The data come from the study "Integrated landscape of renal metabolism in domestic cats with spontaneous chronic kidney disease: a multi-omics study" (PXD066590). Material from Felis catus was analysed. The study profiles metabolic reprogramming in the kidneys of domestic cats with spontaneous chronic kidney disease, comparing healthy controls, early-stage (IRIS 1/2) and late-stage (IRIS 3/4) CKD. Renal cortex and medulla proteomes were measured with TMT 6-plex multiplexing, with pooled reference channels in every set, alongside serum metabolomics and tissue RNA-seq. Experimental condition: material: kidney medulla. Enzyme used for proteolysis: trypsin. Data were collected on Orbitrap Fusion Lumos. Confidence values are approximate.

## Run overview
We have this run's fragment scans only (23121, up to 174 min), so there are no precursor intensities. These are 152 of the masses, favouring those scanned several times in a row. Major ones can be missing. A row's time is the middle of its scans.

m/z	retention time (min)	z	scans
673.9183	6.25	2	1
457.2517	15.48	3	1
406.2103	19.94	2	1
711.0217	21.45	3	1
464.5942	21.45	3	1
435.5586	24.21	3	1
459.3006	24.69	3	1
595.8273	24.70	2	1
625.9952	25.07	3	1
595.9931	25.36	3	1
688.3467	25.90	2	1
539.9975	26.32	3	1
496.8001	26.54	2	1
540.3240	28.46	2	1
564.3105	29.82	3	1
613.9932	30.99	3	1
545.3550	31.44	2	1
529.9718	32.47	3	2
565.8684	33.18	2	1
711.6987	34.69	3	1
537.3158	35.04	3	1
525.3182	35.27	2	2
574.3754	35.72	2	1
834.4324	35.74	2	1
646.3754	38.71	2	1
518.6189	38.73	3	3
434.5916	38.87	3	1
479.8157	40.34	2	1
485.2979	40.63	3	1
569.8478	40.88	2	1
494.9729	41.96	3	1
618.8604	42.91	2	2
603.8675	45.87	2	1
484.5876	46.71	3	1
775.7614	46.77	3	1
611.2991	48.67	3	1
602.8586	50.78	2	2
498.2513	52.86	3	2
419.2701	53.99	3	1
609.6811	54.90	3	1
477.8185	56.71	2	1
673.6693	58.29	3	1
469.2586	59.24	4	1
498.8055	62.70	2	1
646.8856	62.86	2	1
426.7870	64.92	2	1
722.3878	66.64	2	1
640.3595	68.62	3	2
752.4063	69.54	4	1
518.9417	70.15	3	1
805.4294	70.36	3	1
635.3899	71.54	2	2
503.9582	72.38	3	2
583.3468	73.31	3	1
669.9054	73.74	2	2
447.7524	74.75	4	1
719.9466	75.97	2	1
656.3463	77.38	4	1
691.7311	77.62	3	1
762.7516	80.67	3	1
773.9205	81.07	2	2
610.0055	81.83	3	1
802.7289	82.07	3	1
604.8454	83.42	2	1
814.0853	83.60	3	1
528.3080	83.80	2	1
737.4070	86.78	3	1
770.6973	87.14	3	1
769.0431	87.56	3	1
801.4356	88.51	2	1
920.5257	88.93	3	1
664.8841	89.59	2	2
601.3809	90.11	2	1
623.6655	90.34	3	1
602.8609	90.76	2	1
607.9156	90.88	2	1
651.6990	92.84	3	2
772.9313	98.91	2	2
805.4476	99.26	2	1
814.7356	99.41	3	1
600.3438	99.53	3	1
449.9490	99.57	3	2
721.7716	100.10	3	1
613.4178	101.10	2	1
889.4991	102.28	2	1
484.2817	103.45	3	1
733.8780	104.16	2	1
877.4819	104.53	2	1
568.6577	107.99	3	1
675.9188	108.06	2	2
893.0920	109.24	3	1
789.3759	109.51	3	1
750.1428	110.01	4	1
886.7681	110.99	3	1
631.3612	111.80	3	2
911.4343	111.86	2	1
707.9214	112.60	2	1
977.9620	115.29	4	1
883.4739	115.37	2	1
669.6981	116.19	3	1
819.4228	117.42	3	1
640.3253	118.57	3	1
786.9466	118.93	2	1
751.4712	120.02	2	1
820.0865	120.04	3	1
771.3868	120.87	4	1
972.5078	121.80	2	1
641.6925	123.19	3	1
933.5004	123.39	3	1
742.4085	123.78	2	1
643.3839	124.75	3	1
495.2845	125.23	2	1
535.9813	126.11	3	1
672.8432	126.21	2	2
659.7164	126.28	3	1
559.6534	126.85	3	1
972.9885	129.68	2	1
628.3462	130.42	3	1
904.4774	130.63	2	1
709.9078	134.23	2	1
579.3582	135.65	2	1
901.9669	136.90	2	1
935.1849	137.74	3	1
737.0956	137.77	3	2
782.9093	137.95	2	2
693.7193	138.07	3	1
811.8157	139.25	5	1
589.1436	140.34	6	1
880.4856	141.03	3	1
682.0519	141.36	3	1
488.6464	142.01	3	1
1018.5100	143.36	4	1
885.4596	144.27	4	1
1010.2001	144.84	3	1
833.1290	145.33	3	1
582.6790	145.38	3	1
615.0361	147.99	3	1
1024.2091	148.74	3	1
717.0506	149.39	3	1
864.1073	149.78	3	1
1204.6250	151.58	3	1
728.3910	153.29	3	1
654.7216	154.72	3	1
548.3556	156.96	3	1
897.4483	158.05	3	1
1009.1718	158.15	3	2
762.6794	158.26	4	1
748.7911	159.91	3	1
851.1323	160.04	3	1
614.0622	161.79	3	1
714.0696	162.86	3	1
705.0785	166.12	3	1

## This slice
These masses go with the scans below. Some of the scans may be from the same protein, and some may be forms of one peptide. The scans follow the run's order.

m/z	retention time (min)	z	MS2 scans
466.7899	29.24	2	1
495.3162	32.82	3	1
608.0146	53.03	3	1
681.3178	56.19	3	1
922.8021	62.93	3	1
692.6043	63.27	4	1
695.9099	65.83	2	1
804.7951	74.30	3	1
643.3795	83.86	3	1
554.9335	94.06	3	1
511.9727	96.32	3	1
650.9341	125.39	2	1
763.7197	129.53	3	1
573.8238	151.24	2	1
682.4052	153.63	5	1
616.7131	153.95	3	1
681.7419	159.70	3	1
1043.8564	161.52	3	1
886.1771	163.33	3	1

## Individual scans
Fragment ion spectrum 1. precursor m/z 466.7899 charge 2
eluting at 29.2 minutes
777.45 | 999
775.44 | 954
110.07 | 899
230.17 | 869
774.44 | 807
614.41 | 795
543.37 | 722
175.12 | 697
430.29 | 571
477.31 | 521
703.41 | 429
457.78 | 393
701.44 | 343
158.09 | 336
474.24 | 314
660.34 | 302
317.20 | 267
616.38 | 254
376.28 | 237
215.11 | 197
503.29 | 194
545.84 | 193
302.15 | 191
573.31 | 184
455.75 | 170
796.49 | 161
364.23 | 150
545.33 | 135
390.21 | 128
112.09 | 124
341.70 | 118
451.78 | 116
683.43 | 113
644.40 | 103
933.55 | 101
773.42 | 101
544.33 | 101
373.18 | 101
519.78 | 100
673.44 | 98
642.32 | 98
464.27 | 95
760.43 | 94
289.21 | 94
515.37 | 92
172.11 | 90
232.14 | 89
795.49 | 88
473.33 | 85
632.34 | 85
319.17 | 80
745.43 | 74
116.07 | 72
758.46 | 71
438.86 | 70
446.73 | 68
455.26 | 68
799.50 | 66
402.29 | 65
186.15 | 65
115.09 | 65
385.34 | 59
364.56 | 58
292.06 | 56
Peaks accounted for:
m/z 230.17: cleaved tag
m/z 614.41: b4
m/z 543.37: b3
m/z 175.12: y1
m/z 430.29: b2
m/z 457.78: p-H2O++
m/z 701.44: b5
m/z 158.09: y1-NH3
m/z 317.20: b1
m/z 616.38: y6
m/z 215.11: y2-NH3
m/z 503.29: y5
m/z 302.15: y3-NH3
m/z 390.21: y4
m/z 112.09: Imm-R-NH3
m/z 683.43: b5-H2O
m/z 373.18: y4-NH3
m/z 673.44: a5
m/z 289.21: a1
m/z 515.37: a3
m/z 232.14: y2
m/z 319.17: y3
m/z 758.46: b6
m/z 402.29: a2
Top candidate: (+229.16)-SLLASGR (99%)
Protein: Rhodanese domain-containing protein (TSTD1, A0ABI7YFH6)

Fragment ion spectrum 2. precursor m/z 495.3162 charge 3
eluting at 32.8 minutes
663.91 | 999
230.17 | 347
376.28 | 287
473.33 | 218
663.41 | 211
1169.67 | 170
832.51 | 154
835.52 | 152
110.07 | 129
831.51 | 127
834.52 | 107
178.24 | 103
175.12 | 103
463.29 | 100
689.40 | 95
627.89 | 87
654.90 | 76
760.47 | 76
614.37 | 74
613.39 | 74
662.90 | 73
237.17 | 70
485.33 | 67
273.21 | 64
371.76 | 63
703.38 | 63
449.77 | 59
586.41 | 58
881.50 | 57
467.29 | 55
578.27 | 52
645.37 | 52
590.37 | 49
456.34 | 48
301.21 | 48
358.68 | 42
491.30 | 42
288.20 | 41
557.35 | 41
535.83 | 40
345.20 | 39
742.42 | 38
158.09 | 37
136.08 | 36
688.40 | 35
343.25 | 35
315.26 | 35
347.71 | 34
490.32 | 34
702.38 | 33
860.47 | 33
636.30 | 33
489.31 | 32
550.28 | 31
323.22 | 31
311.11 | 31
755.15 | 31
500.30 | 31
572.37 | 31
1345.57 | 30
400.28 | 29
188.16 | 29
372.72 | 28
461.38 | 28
Peaks accounted for:
m/z 230.17: cleaved tag
m/z 376.28: y1
m/z 473.33: y2
m/z 613.39: b4
m/z 237.17: y2++
m/z 485.33: b3
m/z 273.21: a1
m/z 371.76: y4++
m/z 449.77: b6++
m/z 586.41: y3
m/z 881.50: b6-NH3
m/z 301.21: b1
m/z 491.30: y6-H2O++
m/z 535.83: y7++
m/z 742.42: b5
m/z 489.31: p-H2O+++
Top candidate: (+229.16)-ALAQERLPK(+229.16) (99%)
Protein: FMN hydroxy acid dehydrogenase domain-containing protein (HAO2, A0ABI8A0C7)

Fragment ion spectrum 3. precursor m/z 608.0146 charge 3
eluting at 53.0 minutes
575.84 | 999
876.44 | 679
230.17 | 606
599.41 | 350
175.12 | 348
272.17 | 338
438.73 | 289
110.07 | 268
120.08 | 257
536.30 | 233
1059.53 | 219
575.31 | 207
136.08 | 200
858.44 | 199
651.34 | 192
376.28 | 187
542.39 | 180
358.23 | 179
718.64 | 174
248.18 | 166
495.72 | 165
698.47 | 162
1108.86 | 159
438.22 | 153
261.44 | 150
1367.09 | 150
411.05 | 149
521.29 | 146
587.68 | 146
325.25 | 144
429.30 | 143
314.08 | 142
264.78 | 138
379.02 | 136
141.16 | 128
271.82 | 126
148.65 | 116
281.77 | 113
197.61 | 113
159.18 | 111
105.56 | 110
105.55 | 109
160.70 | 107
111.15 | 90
Peaks accounted for:
m/z 876.44: y5
m/z 230.17: cleaved tag
m/z 599.41: b4
m/z 438.73: y5++
m/z 120.08: Imm-F
m/z 536.30: y2
m/z 651.34: y3
m/z 542.39: b3
m/z 698.47: b5
m/z 429.30: b2
Top candidate: K(+229.16)AIGVTFPQDK(+229.16)C(+57.02) (95%)
Protein: Trans-1,2-dihydrobenzene-1,2-diol dehydrogenase (BAX, A0ABI7Y8B6)

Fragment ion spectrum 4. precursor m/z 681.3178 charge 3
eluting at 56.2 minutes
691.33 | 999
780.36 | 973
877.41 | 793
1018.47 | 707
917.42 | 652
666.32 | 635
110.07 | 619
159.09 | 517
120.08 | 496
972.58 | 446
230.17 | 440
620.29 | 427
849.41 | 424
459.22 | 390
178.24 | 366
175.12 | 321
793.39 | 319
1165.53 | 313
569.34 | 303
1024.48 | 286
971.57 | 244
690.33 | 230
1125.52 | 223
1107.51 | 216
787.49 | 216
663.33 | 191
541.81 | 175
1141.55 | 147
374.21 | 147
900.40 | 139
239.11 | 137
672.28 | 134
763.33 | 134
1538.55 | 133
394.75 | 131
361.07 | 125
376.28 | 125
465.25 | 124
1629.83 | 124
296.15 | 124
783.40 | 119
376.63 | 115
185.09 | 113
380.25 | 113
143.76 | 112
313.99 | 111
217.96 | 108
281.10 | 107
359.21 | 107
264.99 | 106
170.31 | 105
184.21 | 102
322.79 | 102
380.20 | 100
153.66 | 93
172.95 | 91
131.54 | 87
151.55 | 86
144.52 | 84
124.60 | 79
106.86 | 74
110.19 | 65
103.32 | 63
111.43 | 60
Peaks accounted for:
m/z 691.33: b4
m/z 780.36: y6
m/z 877.41: b5
m/z 1018.47: y8
m/z 917.42: y7
m/z 666.32: y5
m/z 110.07: Imm-H
m/z 159.09: Imm-W
m/z 120.08: Imm-F
m/z 230.17: cleaved tag
m/z 620.29: b3
m/z 849.41: a5
m/z 459.22: y7++
m/z 175.12: y1
m/z 1165.53: y9
m/z 1024.48: b6
m/z 1125.52: b7
m/z 1107.51: b7-H2O
m/z 663.33: a4
m/z 374.21: y3
m/z 239.11: TH internal
m/z 763.33: y6-NH3
m/z 359.21: b1
Top candidate: (+229.16)-ETC(+57.02)AWFTHNYEQAR (99%)
Protein: GDP-L-fucose synthase (GFUS, A0ABI7VUK0)

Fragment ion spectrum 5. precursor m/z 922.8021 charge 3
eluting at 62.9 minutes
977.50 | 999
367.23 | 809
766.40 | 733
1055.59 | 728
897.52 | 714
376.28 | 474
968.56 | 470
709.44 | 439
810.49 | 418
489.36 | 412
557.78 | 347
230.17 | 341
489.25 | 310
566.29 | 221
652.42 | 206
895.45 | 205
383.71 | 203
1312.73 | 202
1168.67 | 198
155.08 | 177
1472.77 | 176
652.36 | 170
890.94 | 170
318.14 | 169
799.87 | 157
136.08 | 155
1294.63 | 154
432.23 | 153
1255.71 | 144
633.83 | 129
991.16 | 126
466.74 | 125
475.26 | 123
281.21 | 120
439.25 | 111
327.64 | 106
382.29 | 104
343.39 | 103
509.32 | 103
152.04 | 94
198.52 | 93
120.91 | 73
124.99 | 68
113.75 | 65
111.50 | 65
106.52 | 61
Peaks accounted for:
m/z 977.50: b7
m/z 367.23: b1
m/z 766.40: b5
m/z 1055.59: y8
m/z 897.52: y6
m/z 376.28: y1
m/z 968.56: y7
m/z 709.44: y4
m/z 810.49: y5
m/z 489.36: y2
m/z 557.78: b9-NH3++
m/z 230.17: cleaved tag
m/z 489.25: b7++
m/z 566.29: b9++
m/z 652.42: y3
m/z 895.45: y15++
m/z 383.71: b5++
m/z 1312.73: y11
m/z 1168.67: y9
m/z 155.08: PG internal
m/z 1472.77: y12
m/z 652.36: b4
m/z 318.14: PGY internal
m/z 799.87: b13++
m/z 136.08: Imm-Y
m/z 1294.63: b10
m/z 432.23: b6++
m/z 1255.71: y10
Top candidate: (+229.16)-HPSTNPNPGYC(+57.02)GSLSASTGYLK(+229.16) (99%)
Protein: C-type lectin domain-containing protein (LOC101081885, A0ABI7VYN0)

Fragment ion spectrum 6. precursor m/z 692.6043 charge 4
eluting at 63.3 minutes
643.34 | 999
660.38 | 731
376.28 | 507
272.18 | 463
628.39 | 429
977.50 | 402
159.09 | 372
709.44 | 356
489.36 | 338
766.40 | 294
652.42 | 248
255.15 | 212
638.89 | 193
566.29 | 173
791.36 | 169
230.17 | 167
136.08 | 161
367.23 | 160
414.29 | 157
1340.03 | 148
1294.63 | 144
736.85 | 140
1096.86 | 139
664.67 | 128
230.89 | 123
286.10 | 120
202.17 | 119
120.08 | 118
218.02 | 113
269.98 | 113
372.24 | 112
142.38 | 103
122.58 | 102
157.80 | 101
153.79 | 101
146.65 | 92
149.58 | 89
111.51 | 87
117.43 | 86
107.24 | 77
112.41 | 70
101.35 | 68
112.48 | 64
Peaks accounted for:
m/z 376.28: y1
m/z 977.50: b7
m/z 709.44: y4
m/z 489.36: y2
m/z 766.40: b5
m/z 652.42: y3
m/z 566.29: b9++
m/z 791.36: b13-NH3++
m/z 230.17: cleaved tag
m/z 136.08: Imm-Y
m/z 367.23: b1
m/z 1294.63: b10
Top candidate: (+229.16)-HPSTNPNPGYC(+57.02)GSLSASTGYLK(+229.16) selected as M+1 (90%)
Protein: C-type lectin domain-containing protein (LOC101081885, A0ABI7VYN0)

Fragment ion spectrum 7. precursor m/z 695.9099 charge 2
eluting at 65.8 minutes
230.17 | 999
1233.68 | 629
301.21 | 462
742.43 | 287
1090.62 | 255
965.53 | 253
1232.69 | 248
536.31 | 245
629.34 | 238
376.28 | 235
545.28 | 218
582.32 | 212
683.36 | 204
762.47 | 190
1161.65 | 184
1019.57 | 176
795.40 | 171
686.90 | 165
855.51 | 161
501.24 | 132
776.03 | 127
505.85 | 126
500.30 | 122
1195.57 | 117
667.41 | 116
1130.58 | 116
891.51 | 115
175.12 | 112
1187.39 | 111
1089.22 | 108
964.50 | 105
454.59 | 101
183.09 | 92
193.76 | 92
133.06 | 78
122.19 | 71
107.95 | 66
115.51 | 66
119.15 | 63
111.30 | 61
Peaks accounted for:
m/z 230.17: cleaved tag
m/z 301.21: b1
m/z 742.43: b5
m/z 1090.62: y7
m/z 536.31: y2
m/z 629.34: b4
m/z 376.28: y1
m/z 762.47: y4
m/z 1019.57: y6
m/z 686.90: p-H2O++
m/z 855.51: b6
m/z 500.30: b3
m/z 891.51: y5
Top candidate: (+229.16)-AAQELLC(+57.02)K(+229.16) (99%)
Protein: Periplakin (PPL, A0ABI7WGU8)

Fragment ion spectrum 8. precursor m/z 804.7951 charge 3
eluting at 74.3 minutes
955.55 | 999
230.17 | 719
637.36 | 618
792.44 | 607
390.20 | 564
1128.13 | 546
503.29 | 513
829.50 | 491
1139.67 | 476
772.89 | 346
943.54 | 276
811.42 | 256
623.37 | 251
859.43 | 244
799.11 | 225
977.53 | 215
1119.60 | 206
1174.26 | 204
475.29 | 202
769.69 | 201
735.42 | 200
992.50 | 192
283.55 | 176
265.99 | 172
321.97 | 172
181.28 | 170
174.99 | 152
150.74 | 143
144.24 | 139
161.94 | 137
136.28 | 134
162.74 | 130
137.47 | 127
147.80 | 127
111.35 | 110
Peaks accounted for:
m/z 955.55: y13++
m/z 230.17: cleaved tag
m/z 637.36: b7++
m/z 792.44: b10++
m/z 390.20: b1
m/z 503.29: b2
m/z 829.50: y5
m/z 1139.67: y8
m/z 943.54: y6
m/z 859.43: b5
m/z 799.11: p-NH3+++
m/z 475.29: a2
m/z 735.42: b9++
Top candidate: (+229.16)-C(+57.02)LPVC(+57.02)GK(+229.16)PVNPVEQK(+229.16) (90%)
Protein: complement subcomponent C1r (C1R, A0ABI7YST5)

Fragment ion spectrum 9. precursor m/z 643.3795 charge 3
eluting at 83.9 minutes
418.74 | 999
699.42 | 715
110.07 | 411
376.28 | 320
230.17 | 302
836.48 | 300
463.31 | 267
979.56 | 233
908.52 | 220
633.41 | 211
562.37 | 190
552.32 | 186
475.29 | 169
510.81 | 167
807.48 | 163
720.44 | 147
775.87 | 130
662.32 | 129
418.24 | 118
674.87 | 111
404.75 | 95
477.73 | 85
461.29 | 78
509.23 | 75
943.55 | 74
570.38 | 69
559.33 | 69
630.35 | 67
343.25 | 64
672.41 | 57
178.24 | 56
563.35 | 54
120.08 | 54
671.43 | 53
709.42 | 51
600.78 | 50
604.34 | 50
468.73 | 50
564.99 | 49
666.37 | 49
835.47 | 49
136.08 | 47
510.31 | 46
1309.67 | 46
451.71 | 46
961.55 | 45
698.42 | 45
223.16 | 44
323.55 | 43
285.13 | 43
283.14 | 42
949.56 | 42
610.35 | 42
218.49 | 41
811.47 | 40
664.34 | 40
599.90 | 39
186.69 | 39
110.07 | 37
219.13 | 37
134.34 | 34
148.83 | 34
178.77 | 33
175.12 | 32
Peaks accounted for:
m/z 418.74: b5++
m/z 699.42: b4
m/z 110.07: Imm-H
m/z 376.28: y1
m/z 230.17: cleaved tag
m/z 836.48: b5
m/z 463.31: y2
m/z 979.56: y8
m/z 908.52: y7
m/z 633.41: y4
m/z 562.37: y3
m/z 552.32: b8-H2O++
m/z 475.29: b6++
m/z 510.81: b7++
m/z 807.48: y6
m/z 720.44: y5
m/z 674.87: b11-H2O++
m/z 570.38: b3
m/z 343.25: b1
m/z 671.43: a4
m/z 961.55: y8-H2O
m/z 949.56: b6
Top candidate: (+229.16)-LNLEHIATSSAVSK(+229.16) (99%)
Protein: Vacuolar protein sorting-associated protein 35 (VPS35, A0ABI7W6R7)

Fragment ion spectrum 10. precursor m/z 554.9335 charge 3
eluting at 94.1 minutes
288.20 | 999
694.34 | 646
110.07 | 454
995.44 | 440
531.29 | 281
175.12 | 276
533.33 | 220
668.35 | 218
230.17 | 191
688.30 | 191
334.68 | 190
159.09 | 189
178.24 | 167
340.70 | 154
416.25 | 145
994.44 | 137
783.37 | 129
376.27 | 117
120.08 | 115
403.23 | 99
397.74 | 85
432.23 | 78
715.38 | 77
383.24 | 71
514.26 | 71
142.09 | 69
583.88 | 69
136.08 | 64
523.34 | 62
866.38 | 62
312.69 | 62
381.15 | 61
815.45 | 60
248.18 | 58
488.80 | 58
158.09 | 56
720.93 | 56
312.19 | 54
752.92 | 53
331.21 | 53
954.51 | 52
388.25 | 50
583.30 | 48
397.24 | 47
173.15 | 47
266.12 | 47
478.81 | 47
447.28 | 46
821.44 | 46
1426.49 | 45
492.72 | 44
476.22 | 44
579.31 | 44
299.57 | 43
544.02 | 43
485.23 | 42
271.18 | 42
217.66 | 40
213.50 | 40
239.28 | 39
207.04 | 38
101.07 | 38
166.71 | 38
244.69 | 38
Peaks accounted for:
m/z 288.20: y2
m/z 694.34: b3
m/z 110.07: Imm-H
m/z 995.44: b5
m/z 531.29: y4
m/z 175.12: y1
m/z 668.35: y5
m/z 230.17: cleaved tag
m/z 688.30: b8++
m/z 334.68: y5++
m/z 159.09: Imm-W
m/z 416.25: b1
m/z 783.37: y6
m/z 403.23: y3
m/z 514.26: y4-NH3
m/z 136.08: Imm-Y
m/z 381.15: DHQ internal
m/z 158.09: y1-NH3
m/z 388.25: a1
m/z 266.12: HQ internal
m/z 476.22: y7-H2O++
m/z 579.31: b2
m/z 485.23: y7++
m/z 271.18: y2-NH3
m/z 101.07: Imm-Q
Top candidate: (+229.16)-WYDWDHQDLR (99%)
Protein: Complex I-ASHI (NMRK1, A0ABI7YWV1)

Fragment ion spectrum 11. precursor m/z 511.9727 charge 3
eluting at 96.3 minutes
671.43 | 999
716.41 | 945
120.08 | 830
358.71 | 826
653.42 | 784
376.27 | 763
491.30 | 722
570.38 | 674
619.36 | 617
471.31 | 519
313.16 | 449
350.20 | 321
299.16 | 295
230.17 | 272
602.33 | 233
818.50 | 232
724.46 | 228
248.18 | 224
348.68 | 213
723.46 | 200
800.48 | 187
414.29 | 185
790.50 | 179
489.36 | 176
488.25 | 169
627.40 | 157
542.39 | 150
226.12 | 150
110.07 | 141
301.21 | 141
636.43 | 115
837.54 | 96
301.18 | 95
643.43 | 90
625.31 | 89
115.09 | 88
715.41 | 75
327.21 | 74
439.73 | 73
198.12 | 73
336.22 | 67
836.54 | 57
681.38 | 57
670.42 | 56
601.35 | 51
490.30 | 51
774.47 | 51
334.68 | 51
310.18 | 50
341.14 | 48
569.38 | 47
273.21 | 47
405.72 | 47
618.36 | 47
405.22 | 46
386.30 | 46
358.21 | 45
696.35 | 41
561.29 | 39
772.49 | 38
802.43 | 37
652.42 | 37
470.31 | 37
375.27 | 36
Peaks accounted for:
m/z 671.43: b5
m/z 716.41: y4
m/z 120.08: Imm-F
m/z 358.71: y4++
m/z 653.42: b5-H2O
m/z 376.27: y1
m/z 491.30: y2
m/z 570.38: b4
m/z 619.36: y3
m/z 471.31: b3
m/z 350.20: y4-NH3++
m/z 230.17: cleaved tag
m/z 602.33: y3-NH3
m/z 818.50: b6
m/z 800.48: b6-H2O
m/z 414.29: b2
m/z 790.50: a6
m/z 542.39: a4
m/z 226.12: PQ internal
m/z 301.21: b1
m/z 301.18: y3-H2O++
m/z 643.43: a5
m/z 198.12: PQ-CO internal
m/z 601.35: y3-H2O
m/z 310.18: y3++
m/z 341.14: PQD internal
m/z 273.21: a1
m/z 386.30: a2
Top candidate: (+229.16)-AIGVTFPQDK(+229.16) (99%)
Protein: Trans-1,2-dihydrobenzene-1,2-diol dehydrogenase (BAX, A0ABI7Y8B6)

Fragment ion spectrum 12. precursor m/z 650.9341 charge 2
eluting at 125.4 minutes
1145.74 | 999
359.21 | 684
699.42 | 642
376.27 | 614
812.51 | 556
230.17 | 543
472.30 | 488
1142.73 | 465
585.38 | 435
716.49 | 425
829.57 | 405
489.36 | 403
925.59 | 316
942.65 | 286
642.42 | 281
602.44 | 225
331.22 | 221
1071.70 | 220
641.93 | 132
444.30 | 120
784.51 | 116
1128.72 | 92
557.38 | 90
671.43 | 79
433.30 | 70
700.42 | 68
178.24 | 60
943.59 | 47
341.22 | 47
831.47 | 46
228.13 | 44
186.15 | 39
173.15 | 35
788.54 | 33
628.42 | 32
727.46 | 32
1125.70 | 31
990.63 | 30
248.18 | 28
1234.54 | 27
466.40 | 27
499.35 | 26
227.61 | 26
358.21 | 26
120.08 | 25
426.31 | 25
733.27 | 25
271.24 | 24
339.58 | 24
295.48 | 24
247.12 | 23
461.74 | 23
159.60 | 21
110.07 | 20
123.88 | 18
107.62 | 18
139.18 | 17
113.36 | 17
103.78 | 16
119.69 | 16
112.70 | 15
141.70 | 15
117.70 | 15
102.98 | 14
Peaks accounted for:
m/z 359.21: b1
m/z 699.42: b4
m/z 376.27: y1
m/z 812.51: b5
m/z 230.17: cleaved tag
m/z 472.30: b2
m/z 585.38: b3
m/z 716.49: y4
m/z 829.57: y5
m/z 489.36: y2
m/z 925.59: b6
m/z 942.65: y6
m/z 642.42: p-NH3++
m/z 602.44: y3
m/z 331.22: a1
m/z 641.93: p-H2O++
m/z 444.30: a2
m/z 784.51: a5
m/z 557.38: a3
m/z 671.43: a4
m/z 341.22: LLN internal
m/z 228.13: LN internal
Top candidate: (+229.16)-ELLNIIK(+229.16) (98%)
Protein: FMN hydroxy acid dehydrogenase domain-containing protein (HAO2, A0ABI8A0C7)

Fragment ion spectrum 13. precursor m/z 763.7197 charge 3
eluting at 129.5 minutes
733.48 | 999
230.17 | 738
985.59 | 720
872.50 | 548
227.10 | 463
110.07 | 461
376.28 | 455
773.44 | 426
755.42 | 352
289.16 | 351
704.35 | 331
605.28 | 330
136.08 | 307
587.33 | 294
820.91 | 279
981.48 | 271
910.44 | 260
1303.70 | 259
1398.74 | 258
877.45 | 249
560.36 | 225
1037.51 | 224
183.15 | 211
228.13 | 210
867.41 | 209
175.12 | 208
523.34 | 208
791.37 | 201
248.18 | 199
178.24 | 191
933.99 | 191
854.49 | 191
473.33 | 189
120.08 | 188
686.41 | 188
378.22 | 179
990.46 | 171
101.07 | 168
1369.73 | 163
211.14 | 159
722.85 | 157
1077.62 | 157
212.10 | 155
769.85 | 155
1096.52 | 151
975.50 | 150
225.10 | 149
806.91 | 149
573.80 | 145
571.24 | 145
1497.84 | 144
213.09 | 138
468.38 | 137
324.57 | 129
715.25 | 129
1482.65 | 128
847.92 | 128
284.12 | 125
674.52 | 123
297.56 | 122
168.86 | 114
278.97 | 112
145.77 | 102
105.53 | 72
Peaks accounted for:
m/z 230.17: cleaved tag
m/z 110.07: Imm-H
m/z 289.16: y3
m/z 704.35: b4
m/z 605.28: b3
m/z 136.08: Imm-Y
m/z 981.48: y10
m/z 910.44: y9
m/z 867.41: b5
m/z 175.12: y1
m/z 101.07: Imm-Q
m/z 1096.52: b7
Top candidate: (+229.16)-MEDVYQTLVAHGQALDGGR (80%)
Protein: SH3 domain-containing protein (BCAR1, A0ABI7W590), if the peptide is right
Looks chimeric with: (+229.16)-QTQVSVLPEGGETPLFK(+229.16), charge 3, m/z 763.44; its peaks: y1 376.28, y2 523.34, b3 587.33, y4 733.48, b5 773.44, b6 872.50, b7 985.59, y10 1303.70

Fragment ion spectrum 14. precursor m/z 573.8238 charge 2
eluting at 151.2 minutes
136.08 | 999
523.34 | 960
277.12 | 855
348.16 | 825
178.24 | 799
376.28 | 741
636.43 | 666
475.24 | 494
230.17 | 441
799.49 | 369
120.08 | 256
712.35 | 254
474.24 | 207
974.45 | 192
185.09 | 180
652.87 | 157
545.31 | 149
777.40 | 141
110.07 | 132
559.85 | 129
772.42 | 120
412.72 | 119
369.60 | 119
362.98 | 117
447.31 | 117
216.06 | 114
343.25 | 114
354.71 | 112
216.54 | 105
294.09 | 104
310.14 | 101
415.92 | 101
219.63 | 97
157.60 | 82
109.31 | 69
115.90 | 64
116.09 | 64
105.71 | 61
Peaks accounted for:
m/z 136.08: Imm-Y
m/z 523.34: y2
m/z 277.12: b2
m/z 348.16: b3
m/z 376.28: y1
m/z 636.43: y3
m/z 230.17: cleaved tag
m/z 799.49: y4
m/z 120.08: Imm-F
Top candidate: (+42.01)-AYAYLFK(+229.16) (99%)
Protein: RAB2A, member RAS oncogene family (ATP5MC3, A0ABI7WBV7)

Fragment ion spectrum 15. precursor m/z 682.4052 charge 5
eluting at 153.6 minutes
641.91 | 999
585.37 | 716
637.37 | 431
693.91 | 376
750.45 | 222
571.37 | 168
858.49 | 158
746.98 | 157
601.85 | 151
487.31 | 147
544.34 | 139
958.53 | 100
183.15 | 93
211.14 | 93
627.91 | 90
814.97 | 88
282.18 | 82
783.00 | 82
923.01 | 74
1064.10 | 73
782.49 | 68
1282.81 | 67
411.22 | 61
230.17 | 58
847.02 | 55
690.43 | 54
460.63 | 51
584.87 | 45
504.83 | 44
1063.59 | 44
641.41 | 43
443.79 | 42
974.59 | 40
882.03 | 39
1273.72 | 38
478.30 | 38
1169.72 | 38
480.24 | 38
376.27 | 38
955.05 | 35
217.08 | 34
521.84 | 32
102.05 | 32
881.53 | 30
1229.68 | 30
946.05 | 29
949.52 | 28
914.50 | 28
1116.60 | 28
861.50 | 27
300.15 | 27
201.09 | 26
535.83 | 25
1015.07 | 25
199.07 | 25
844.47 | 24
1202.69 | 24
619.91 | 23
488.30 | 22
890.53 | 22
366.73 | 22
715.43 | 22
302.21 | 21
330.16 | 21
Peaks accounted for:
m/z 641.91: b8++
m/z 585.37: b7++
m/z 637.37: y9++
m/z 693.91: y10++
m/z 750.45: y11++
m/z 858.49: y13++
m/z 746.98: b10++
m/z 601.85: y8++
m/z 487.31: b5++
m/z 544.34: y7++
m/z 958.53: y15++
m/z 183.15: IP-CO internal
m/z 211.14: IP internal
m/z 814.97: y12++
m/z 282.18: PLA internal
m/z 783.00: b11++ isotope
m/z 923.01: y14++
m/z 1064.10: y17++ isotope
m/z 782.49: b11++
m/z 1282.81: b8
m/z 411.22: PLAE internal
m/z 230.17: cleaved tag
m/z 847.02: b12++
m/z 690.43: b9++
m/z 1063.59: y17++
m/z 443.79: b4++
m/z 974.59: y6
m/z 882.03: b13-NH3++
m/z 1273.72: y9
m/z 478.30: b5-H2O++
m/z 1169.72: b7
m/z 376.27: y1
m/z 955.05: b14++
m/z 217.08: ES internal
m/z 102.05: Imm-E
m/z 881.53: b13-H2O++
m/z 946.05: b14-H2O++
m/z 949.52: y15-H2O++
m/z 914.50: y14-NH3++
m/z 861.50: y5
m/z 300.15: LAD internal
m/z 201.09: AE internal
m/z 535.83: b6++
m/z 1015.07: y16++
m/z 199.07: ES-H2O internal
m/z 844.47: y5-NH3
m/z 1202.69: y8
m/z 890.53: b13++
m/z 366.73: y4++
m/z 715.43: y4-NH3
m/z 302.21: y3++
m/z 330.16: SEL internal
Top candidate: (+229.16)-GLK(+229.16)ESPVIPLAESELLADILEEARK(+229.16) (99%)
Protein: Trans-1,2-dihydrobenzene-1,2-diol dehydrogenase (BAX, A0ABI7Y8B6)

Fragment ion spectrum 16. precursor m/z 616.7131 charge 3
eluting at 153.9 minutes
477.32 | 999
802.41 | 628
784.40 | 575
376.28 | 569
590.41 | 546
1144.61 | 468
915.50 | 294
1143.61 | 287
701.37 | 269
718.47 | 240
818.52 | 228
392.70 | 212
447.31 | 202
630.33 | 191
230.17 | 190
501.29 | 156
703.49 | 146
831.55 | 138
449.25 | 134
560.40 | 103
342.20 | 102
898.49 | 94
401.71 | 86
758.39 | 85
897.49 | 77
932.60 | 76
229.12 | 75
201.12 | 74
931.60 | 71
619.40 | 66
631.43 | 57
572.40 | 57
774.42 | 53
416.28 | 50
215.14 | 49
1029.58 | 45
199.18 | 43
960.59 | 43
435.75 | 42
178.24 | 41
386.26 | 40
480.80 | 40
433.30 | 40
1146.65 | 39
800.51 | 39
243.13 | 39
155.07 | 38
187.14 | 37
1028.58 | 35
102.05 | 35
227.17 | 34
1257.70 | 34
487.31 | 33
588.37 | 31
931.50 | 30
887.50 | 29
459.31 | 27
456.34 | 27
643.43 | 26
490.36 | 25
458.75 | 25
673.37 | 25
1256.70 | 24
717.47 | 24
Peaks accounted for:
m/z 376.28: y1
m/z 718.47: b4
m/z 447.31: y2
m/z 230.17: cleaved tag
m/z 831.55: b5
m/z 560.40: y3
m/z 932.60: a6
m/z 619.40: b3
m/z 631.43: y4
m/z 960.59: b6
m/z 1146.65: b8
m/z 102.05: Imm-E
m/z 456.34: b2
Top candidate: (+229.16)-LLYVLEADAAIAK(+229.16) (99%)
Protein: Periplakin (PPL, A0ABI7WGU8)
Looks chimeric with: (+229.16)-GVDEATIIDILTK(+229.16), charge 3, m/z 616.04; its peaks: b2 386.26, y2 477.32, b3 501.29, y3 590.41, b4 630.33, b5 701.37, y4 703.49, b6 802.41, y5 818.52, b7 915.50, y6 931.60, b8 1028.58, b9 1143.61, b10 1256.70

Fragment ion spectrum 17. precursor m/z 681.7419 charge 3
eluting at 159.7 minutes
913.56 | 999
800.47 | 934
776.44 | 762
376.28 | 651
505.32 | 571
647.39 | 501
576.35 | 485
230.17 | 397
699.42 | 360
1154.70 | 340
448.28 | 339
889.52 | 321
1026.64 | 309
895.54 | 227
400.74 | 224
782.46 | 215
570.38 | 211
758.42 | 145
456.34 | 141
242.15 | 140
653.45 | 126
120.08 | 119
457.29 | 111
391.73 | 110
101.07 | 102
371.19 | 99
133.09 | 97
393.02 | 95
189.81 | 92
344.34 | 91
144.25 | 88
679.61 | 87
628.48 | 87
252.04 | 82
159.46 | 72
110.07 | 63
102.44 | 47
Peaks accounted for:
m/z 913.56: b6
m/z 800.47: b5
m/z 776.44: y5
m/z 376.28: y1
m/z 505.32: y2
m/z 647.39: y4
m/z 576.35: y3
m/z 230.17: cleaved tag
m/z 699.42: b4
m/z 1154.70: b8
m/z 889.52: y6
m/z 1026.64: b7
m/z 895.54: b6-H2O
m/z 782.46: b5-H2O
m/z 570.38: b3
m/z 758.42: y5-H2O
m/z 242.15: LQ internal
m/z 101.07: Imm-Q
m/z 371.19: QIE internal
Top candidate: (+229.16)-NILETLLQIEAAEK(+229.16) (99%)
Protein: Small ribosomal subunit protein mS35 mitochondrial conserved domain-containing protein (MRPS35, A0ABI7XJM2)

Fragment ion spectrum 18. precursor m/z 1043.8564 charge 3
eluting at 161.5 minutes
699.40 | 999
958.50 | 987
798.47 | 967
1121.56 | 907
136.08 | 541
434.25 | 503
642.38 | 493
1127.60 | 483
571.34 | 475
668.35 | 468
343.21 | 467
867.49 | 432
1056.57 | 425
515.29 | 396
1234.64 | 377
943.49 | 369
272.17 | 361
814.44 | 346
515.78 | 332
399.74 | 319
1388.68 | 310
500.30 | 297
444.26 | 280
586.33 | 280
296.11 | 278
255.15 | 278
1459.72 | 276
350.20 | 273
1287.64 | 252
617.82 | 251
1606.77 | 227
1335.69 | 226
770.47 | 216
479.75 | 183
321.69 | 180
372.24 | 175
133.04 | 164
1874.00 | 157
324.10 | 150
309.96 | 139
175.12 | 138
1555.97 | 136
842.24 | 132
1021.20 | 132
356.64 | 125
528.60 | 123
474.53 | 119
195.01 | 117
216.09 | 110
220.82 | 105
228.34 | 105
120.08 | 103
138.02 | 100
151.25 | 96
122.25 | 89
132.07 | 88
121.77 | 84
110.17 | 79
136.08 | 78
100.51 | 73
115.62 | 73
Peaks accounted for:
m/z 699.40: b6
m/z 958.50: b8
m/z 798.47: b7
m/z 1121.56: b9
m/z 136.08: Imm-Y
m/z 642.38: b5
m/z 1127.60: y11
m/z 571.34: b4
m/z 343.21: y3
m/z 1056.57: y10
m/z 515.29: y5
m/z 1234.64: b10
m/z 943.49: y9
m/z 272.17: y2
m/z 814.44: y8
m/z 1388.68: y13
m/z 500.30: b3
m/z 444.26: y4
m/z 586.33: y6
m/z 296.11: C(+57.02)Y-CO internal
m/z 255.15: y2-NH3
m/z 1459.72: y14
m/z 1287.64: y12
m/z 1606.77: y15
m/z 1335.69: b11
m/z 770.47: a7
m/z 372.24: b2
m/z 133.04: Imm-C(cam)
m/z 324.10: C(+57.02)Y internal
m/z 175.12: y1
m/z 120.08: Imm-F
Top candidate: (+229.16)-AAQAAGVC(+57.02)YITSTFATC(+57.02)ALEDIAATAPR (98%)
Protein: FMN hydroxy acid dehydrogenase domain-containing protein (HAO2, A0ABI8A0C7)

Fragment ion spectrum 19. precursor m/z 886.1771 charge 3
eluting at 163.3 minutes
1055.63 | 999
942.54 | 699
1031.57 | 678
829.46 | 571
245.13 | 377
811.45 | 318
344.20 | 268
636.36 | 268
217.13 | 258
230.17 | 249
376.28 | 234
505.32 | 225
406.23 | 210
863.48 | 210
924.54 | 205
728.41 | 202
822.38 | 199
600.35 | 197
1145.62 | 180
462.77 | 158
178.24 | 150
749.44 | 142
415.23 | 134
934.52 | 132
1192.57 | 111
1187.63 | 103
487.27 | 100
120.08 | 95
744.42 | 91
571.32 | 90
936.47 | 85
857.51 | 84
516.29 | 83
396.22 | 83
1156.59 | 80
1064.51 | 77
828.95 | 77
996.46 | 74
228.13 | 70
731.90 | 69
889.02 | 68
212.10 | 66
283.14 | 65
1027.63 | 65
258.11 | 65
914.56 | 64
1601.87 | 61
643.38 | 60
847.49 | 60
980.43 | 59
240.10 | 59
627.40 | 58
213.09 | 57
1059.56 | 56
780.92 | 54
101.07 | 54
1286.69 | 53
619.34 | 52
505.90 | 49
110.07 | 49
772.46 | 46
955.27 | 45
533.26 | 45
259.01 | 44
Peaks accounted for:
m/z 1055.63: b7
m/z 942.54: b6
m/z 1031.57: y7
m/z 829.46: b5
m/z 245.13: PF internal
m/z 811.45: b5-H2O
m/z 344.20: PFV internal
m/z 636.36: y3
m/z 217.13: PF-CO internal
m/z 230.17: cleaved tag
m/z 376.28: y1
m/z 505.32: y2
m/z 863.48: y5
m/z 924.54: b6-H2O
m/z 728.41: b4
m/z 600.35: b3
m/z 1145.62: y8
m/z 749.44: y4
m/z 934.52: y6
m/z 487.27: b2
m/z 120.08: Imm-F
m/z 571.32: PFVLN internal
m/z 516.29: y7++
m/z 396.22: LNPA internal
m/z 228.13: LN internal
m/z 212.10: NP internal
m/z 283.14: NPA internal
m/z 1027.63: a7
m/z 101.07: Imm-Q
Top candidate: (+229.16)-EQLQTLIPFVLNPANLMEK(+229.16) (99%)
Protein: GB1/RHD3-type G domain-containing protein (ATL3, A0ABI8AGF4)

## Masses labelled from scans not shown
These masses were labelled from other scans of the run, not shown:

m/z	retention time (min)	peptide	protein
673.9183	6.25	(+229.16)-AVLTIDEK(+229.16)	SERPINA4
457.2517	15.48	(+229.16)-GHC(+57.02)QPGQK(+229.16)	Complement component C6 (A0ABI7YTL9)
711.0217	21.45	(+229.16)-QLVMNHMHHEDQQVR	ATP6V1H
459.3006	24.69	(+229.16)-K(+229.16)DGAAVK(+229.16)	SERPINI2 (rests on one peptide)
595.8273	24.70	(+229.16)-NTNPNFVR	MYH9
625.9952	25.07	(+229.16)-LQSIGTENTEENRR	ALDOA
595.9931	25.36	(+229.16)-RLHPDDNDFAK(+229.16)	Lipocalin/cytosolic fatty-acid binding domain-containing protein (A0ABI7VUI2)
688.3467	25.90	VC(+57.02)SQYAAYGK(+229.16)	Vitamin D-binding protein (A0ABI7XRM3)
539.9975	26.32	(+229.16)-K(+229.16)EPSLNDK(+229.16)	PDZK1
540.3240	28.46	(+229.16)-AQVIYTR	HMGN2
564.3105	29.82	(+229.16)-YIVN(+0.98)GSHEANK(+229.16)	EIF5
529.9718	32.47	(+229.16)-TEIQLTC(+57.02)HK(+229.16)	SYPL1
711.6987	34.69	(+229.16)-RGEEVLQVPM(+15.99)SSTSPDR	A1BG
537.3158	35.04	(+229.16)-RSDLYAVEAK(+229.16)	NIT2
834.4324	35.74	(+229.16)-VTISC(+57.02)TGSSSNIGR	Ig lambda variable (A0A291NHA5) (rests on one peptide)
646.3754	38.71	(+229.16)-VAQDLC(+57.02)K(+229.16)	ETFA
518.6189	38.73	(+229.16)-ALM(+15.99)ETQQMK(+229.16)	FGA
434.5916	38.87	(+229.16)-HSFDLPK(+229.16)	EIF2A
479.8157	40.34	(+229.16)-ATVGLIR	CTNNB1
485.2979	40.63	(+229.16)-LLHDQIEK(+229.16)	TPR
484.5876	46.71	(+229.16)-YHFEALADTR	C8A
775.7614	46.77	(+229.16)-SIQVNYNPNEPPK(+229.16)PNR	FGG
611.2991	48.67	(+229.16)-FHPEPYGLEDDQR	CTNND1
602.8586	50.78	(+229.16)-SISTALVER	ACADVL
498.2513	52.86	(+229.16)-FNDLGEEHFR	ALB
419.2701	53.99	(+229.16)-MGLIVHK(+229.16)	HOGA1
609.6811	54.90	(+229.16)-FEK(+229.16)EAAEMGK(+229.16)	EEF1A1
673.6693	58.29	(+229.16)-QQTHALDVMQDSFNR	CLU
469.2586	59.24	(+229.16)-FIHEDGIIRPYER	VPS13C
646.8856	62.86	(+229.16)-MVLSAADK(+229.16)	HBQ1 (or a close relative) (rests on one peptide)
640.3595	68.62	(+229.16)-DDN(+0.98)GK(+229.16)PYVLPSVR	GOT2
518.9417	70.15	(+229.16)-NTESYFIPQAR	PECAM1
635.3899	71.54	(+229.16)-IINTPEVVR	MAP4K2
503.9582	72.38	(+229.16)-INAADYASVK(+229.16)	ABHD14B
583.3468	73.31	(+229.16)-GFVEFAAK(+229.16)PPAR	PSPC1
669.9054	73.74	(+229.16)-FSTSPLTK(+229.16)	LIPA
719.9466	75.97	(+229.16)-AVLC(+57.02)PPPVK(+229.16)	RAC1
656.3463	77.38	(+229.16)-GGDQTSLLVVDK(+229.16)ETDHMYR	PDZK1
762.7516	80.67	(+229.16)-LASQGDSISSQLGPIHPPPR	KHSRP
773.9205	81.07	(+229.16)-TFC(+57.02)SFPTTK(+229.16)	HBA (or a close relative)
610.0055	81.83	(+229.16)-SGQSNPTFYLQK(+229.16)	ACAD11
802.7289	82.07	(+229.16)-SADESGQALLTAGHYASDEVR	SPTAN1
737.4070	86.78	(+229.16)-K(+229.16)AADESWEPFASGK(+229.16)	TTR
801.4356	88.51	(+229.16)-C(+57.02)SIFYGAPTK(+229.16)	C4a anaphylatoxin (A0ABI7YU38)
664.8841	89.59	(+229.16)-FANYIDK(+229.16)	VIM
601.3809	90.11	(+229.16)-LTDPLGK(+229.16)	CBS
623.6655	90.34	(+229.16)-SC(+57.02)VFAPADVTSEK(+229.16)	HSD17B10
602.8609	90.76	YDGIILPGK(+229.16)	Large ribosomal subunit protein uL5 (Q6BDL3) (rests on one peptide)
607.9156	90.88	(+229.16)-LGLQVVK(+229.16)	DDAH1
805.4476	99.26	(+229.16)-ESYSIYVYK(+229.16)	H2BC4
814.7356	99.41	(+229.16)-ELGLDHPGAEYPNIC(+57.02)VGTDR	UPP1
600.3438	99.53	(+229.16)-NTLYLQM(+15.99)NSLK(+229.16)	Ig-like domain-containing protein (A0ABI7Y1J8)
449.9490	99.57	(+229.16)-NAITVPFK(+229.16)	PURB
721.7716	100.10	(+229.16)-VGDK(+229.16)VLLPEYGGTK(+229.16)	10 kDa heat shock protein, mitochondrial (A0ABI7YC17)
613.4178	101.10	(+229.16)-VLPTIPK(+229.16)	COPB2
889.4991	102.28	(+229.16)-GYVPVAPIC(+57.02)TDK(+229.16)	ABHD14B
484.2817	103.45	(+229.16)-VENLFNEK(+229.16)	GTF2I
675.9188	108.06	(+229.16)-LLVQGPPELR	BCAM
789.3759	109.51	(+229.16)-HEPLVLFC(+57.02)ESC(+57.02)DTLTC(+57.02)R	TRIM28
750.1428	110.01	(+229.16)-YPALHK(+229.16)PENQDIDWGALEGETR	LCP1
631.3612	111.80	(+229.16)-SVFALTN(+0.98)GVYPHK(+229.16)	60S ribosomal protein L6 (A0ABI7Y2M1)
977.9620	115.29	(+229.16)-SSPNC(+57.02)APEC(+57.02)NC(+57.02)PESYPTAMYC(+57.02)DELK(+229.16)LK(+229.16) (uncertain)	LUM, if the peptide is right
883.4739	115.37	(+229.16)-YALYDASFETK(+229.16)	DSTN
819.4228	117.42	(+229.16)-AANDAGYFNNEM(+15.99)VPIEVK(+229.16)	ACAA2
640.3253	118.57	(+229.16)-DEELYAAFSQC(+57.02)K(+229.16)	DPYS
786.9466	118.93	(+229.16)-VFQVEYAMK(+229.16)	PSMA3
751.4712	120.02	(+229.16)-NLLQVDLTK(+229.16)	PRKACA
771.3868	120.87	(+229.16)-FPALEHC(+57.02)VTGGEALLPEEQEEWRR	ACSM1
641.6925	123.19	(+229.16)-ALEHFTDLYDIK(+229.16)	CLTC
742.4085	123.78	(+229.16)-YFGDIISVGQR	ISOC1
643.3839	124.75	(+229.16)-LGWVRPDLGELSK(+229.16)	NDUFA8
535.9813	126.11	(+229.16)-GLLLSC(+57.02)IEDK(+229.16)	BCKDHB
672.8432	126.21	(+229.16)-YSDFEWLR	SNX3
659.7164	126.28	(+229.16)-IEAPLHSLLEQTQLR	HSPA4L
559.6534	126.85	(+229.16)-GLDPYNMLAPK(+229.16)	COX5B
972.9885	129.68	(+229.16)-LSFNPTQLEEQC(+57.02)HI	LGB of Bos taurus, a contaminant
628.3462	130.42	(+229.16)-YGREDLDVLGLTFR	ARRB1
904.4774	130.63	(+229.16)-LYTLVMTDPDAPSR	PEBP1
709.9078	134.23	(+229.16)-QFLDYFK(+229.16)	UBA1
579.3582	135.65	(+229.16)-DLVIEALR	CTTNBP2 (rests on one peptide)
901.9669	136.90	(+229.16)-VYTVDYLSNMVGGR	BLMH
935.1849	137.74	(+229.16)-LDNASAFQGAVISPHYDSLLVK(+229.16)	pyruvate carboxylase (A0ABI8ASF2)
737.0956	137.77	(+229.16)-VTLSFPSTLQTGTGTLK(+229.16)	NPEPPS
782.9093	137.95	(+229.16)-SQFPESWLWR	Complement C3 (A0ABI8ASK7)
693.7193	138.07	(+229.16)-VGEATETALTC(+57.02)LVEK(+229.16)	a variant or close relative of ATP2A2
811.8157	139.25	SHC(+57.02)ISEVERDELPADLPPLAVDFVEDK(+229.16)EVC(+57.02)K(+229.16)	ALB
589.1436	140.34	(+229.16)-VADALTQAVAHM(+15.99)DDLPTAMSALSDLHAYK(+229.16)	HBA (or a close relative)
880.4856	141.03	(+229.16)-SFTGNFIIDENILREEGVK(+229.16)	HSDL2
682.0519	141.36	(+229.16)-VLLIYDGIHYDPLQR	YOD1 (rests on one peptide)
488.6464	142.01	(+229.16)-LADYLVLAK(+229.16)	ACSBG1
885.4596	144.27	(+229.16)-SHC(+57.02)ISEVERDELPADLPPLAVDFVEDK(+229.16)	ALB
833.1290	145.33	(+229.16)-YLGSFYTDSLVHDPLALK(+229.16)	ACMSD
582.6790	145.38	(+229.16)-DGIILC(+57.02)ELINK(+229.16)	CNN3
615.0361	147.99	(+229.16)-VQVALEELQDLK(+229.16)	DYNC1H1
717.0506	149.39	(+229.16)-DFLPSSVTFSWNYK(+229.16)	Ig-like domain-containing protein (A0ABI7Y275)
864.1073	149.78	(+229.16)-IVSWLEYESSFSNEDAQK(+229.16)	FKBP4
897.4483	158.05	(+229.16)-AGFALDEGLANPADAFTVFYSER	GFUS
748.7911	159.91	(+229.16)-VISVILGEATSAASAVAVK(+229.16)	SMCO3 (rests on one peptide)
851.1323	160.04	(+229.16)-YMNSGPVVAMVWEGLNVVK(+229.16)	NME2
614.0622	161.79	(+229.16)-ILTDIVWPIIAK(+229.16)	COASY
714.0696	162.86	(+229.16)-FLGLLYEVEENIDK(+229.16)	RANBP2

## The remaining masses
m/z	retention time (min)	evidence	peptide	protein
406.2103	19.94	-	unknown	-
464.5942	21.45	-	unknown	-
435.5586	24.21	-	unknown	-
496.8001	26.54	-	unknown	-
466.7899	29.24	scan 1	(+229.16)-SLLASGR	TSTD1
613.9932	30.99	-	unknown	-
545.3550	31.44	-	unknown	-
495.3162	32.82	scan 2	(+229.16)-ALAQERLPK(+229.16)	HAO2
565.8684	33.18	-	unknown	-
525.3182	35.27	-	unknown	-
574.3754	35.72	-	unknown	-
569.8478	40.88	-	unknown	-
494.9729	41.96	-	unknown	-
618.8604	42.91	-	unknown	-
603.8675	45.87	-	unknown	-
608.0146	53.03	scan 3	K(+229.16)AIGVTFPQDK(+229.16)C(+57.02)	BAX
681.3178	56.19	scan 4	(+229.16)-ETC(+57.02)AWFTHNYEQAR	GFUS
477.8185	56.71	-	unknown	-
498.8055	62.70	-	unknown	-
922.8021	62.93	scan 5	(+229.16)-HPSTNPNPGYC(+57.02)GSLSASTGYLK(+229.16)	C-type lectin domain-containing protein (A0ABI7VYN0)
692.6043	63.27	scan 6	(+229.16)-HPSTNPNPGYC(+57.02)GSLSASTGYLK(+229.16) selected as M+1	C-type lectin domain-containing protein (A0ABI7VYN0)
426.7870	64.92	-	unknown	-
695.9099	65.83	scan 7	(+229.16)-AAQELLC(+57.02)K(+229.16)	PPL
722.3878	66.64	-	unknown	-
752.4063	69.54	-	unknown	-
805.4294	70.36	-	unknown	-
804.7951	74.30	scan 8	(+229.16)-C(+57.02)LPVC(+57.02)GK(+229.16)PVNPVEQK(+229.16)	C1R
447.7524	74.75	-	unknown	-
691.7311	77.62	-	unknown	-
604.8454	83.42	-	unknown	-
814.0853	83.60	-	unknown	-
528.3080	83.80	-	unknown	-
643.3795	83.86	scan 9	(+229.16)-LNLEHIATSSAVSK(+229.16)	VPS35
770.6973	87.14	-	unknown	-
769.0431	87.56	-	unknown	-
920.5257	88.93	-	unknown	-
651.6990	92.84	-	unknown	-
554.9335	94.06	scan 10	(+229.16)-WYDWDHQDLR	NMRK1
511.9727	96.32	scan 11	(+229.16)-AIGVTFPQDK(+229.16)	BAX
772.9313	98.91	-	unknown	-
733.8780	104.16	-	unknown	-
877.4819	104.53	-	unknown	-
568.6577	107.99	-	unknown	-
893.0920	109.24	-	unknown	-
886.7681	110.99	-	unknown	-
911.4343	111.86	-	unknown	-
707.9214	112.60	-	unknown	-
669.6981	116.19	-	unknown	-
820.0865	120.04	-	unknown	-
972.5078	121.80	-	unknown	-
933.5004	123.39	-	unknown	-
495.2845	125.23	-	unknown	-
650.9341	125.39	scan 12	(+229.16)-ELLNIIK(+229.16)	HAO2
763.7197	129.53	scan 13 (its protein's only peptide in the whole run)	(+229.16)-MEDVYQTLVAHGQALDGGR (uncertain)	BCAR1, if the peptide is right (rests on one peptide)
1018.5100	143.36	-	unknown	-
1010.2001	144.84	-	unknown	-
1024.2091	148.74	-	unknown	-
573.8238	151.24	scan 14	(+42.01)-AYAYLFK(+229.16)	ATP5MC3
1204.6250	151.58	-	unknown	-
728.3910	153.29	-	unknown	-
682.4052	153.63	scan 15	(+229.16)-GLK(+229.16)ESPVIPLAESELLADILEEARK(+229.16)	BAX
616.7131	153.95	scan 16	(+229.16)-LLYVLEADAAIAK(+229.16)	PPL
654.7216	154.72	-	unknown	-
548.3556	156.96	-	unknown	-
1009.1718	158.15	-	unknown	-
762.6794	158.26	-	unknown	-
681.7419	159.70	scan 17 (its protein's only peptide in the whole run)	(+229.16)-NILETLLQIEAAEK(+229.16)	MRPS35 (rests on one peptide)
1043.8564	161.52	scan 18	(+229.16)-AAQAAGVC(+57.02)YITSTFATC(+57.02)ALEDIAATAPR	HAO2
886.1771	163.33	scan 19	(+229.16)-EQLQTLIPFVLNPANLMEK(+229.16)	ATL3
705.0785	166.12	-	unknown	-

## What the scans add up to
- Scans 2, 12 and 18: 3 peptides of FMN hydroxy acid dehydrogenase domain-containing protein (HAO2, A0ABI8A0C7). These scans cover residues 34-42, 118-145 and 342-348 of its 376 residues.
- Scans 3, 11 and 15: 3 peptides of Trans-1,2-dihydrobenzene-1,2-diol dehydrogenase (BAX, A0ABI7Y8B6). These scans cover residues 300-335 of its 335 residues.
- Scans 7 and 16: 2 peptides of Periplakin (PPL, A0ABI7WGU8). These scans cover residues 81-93 and 330-337 of its 1753 residues.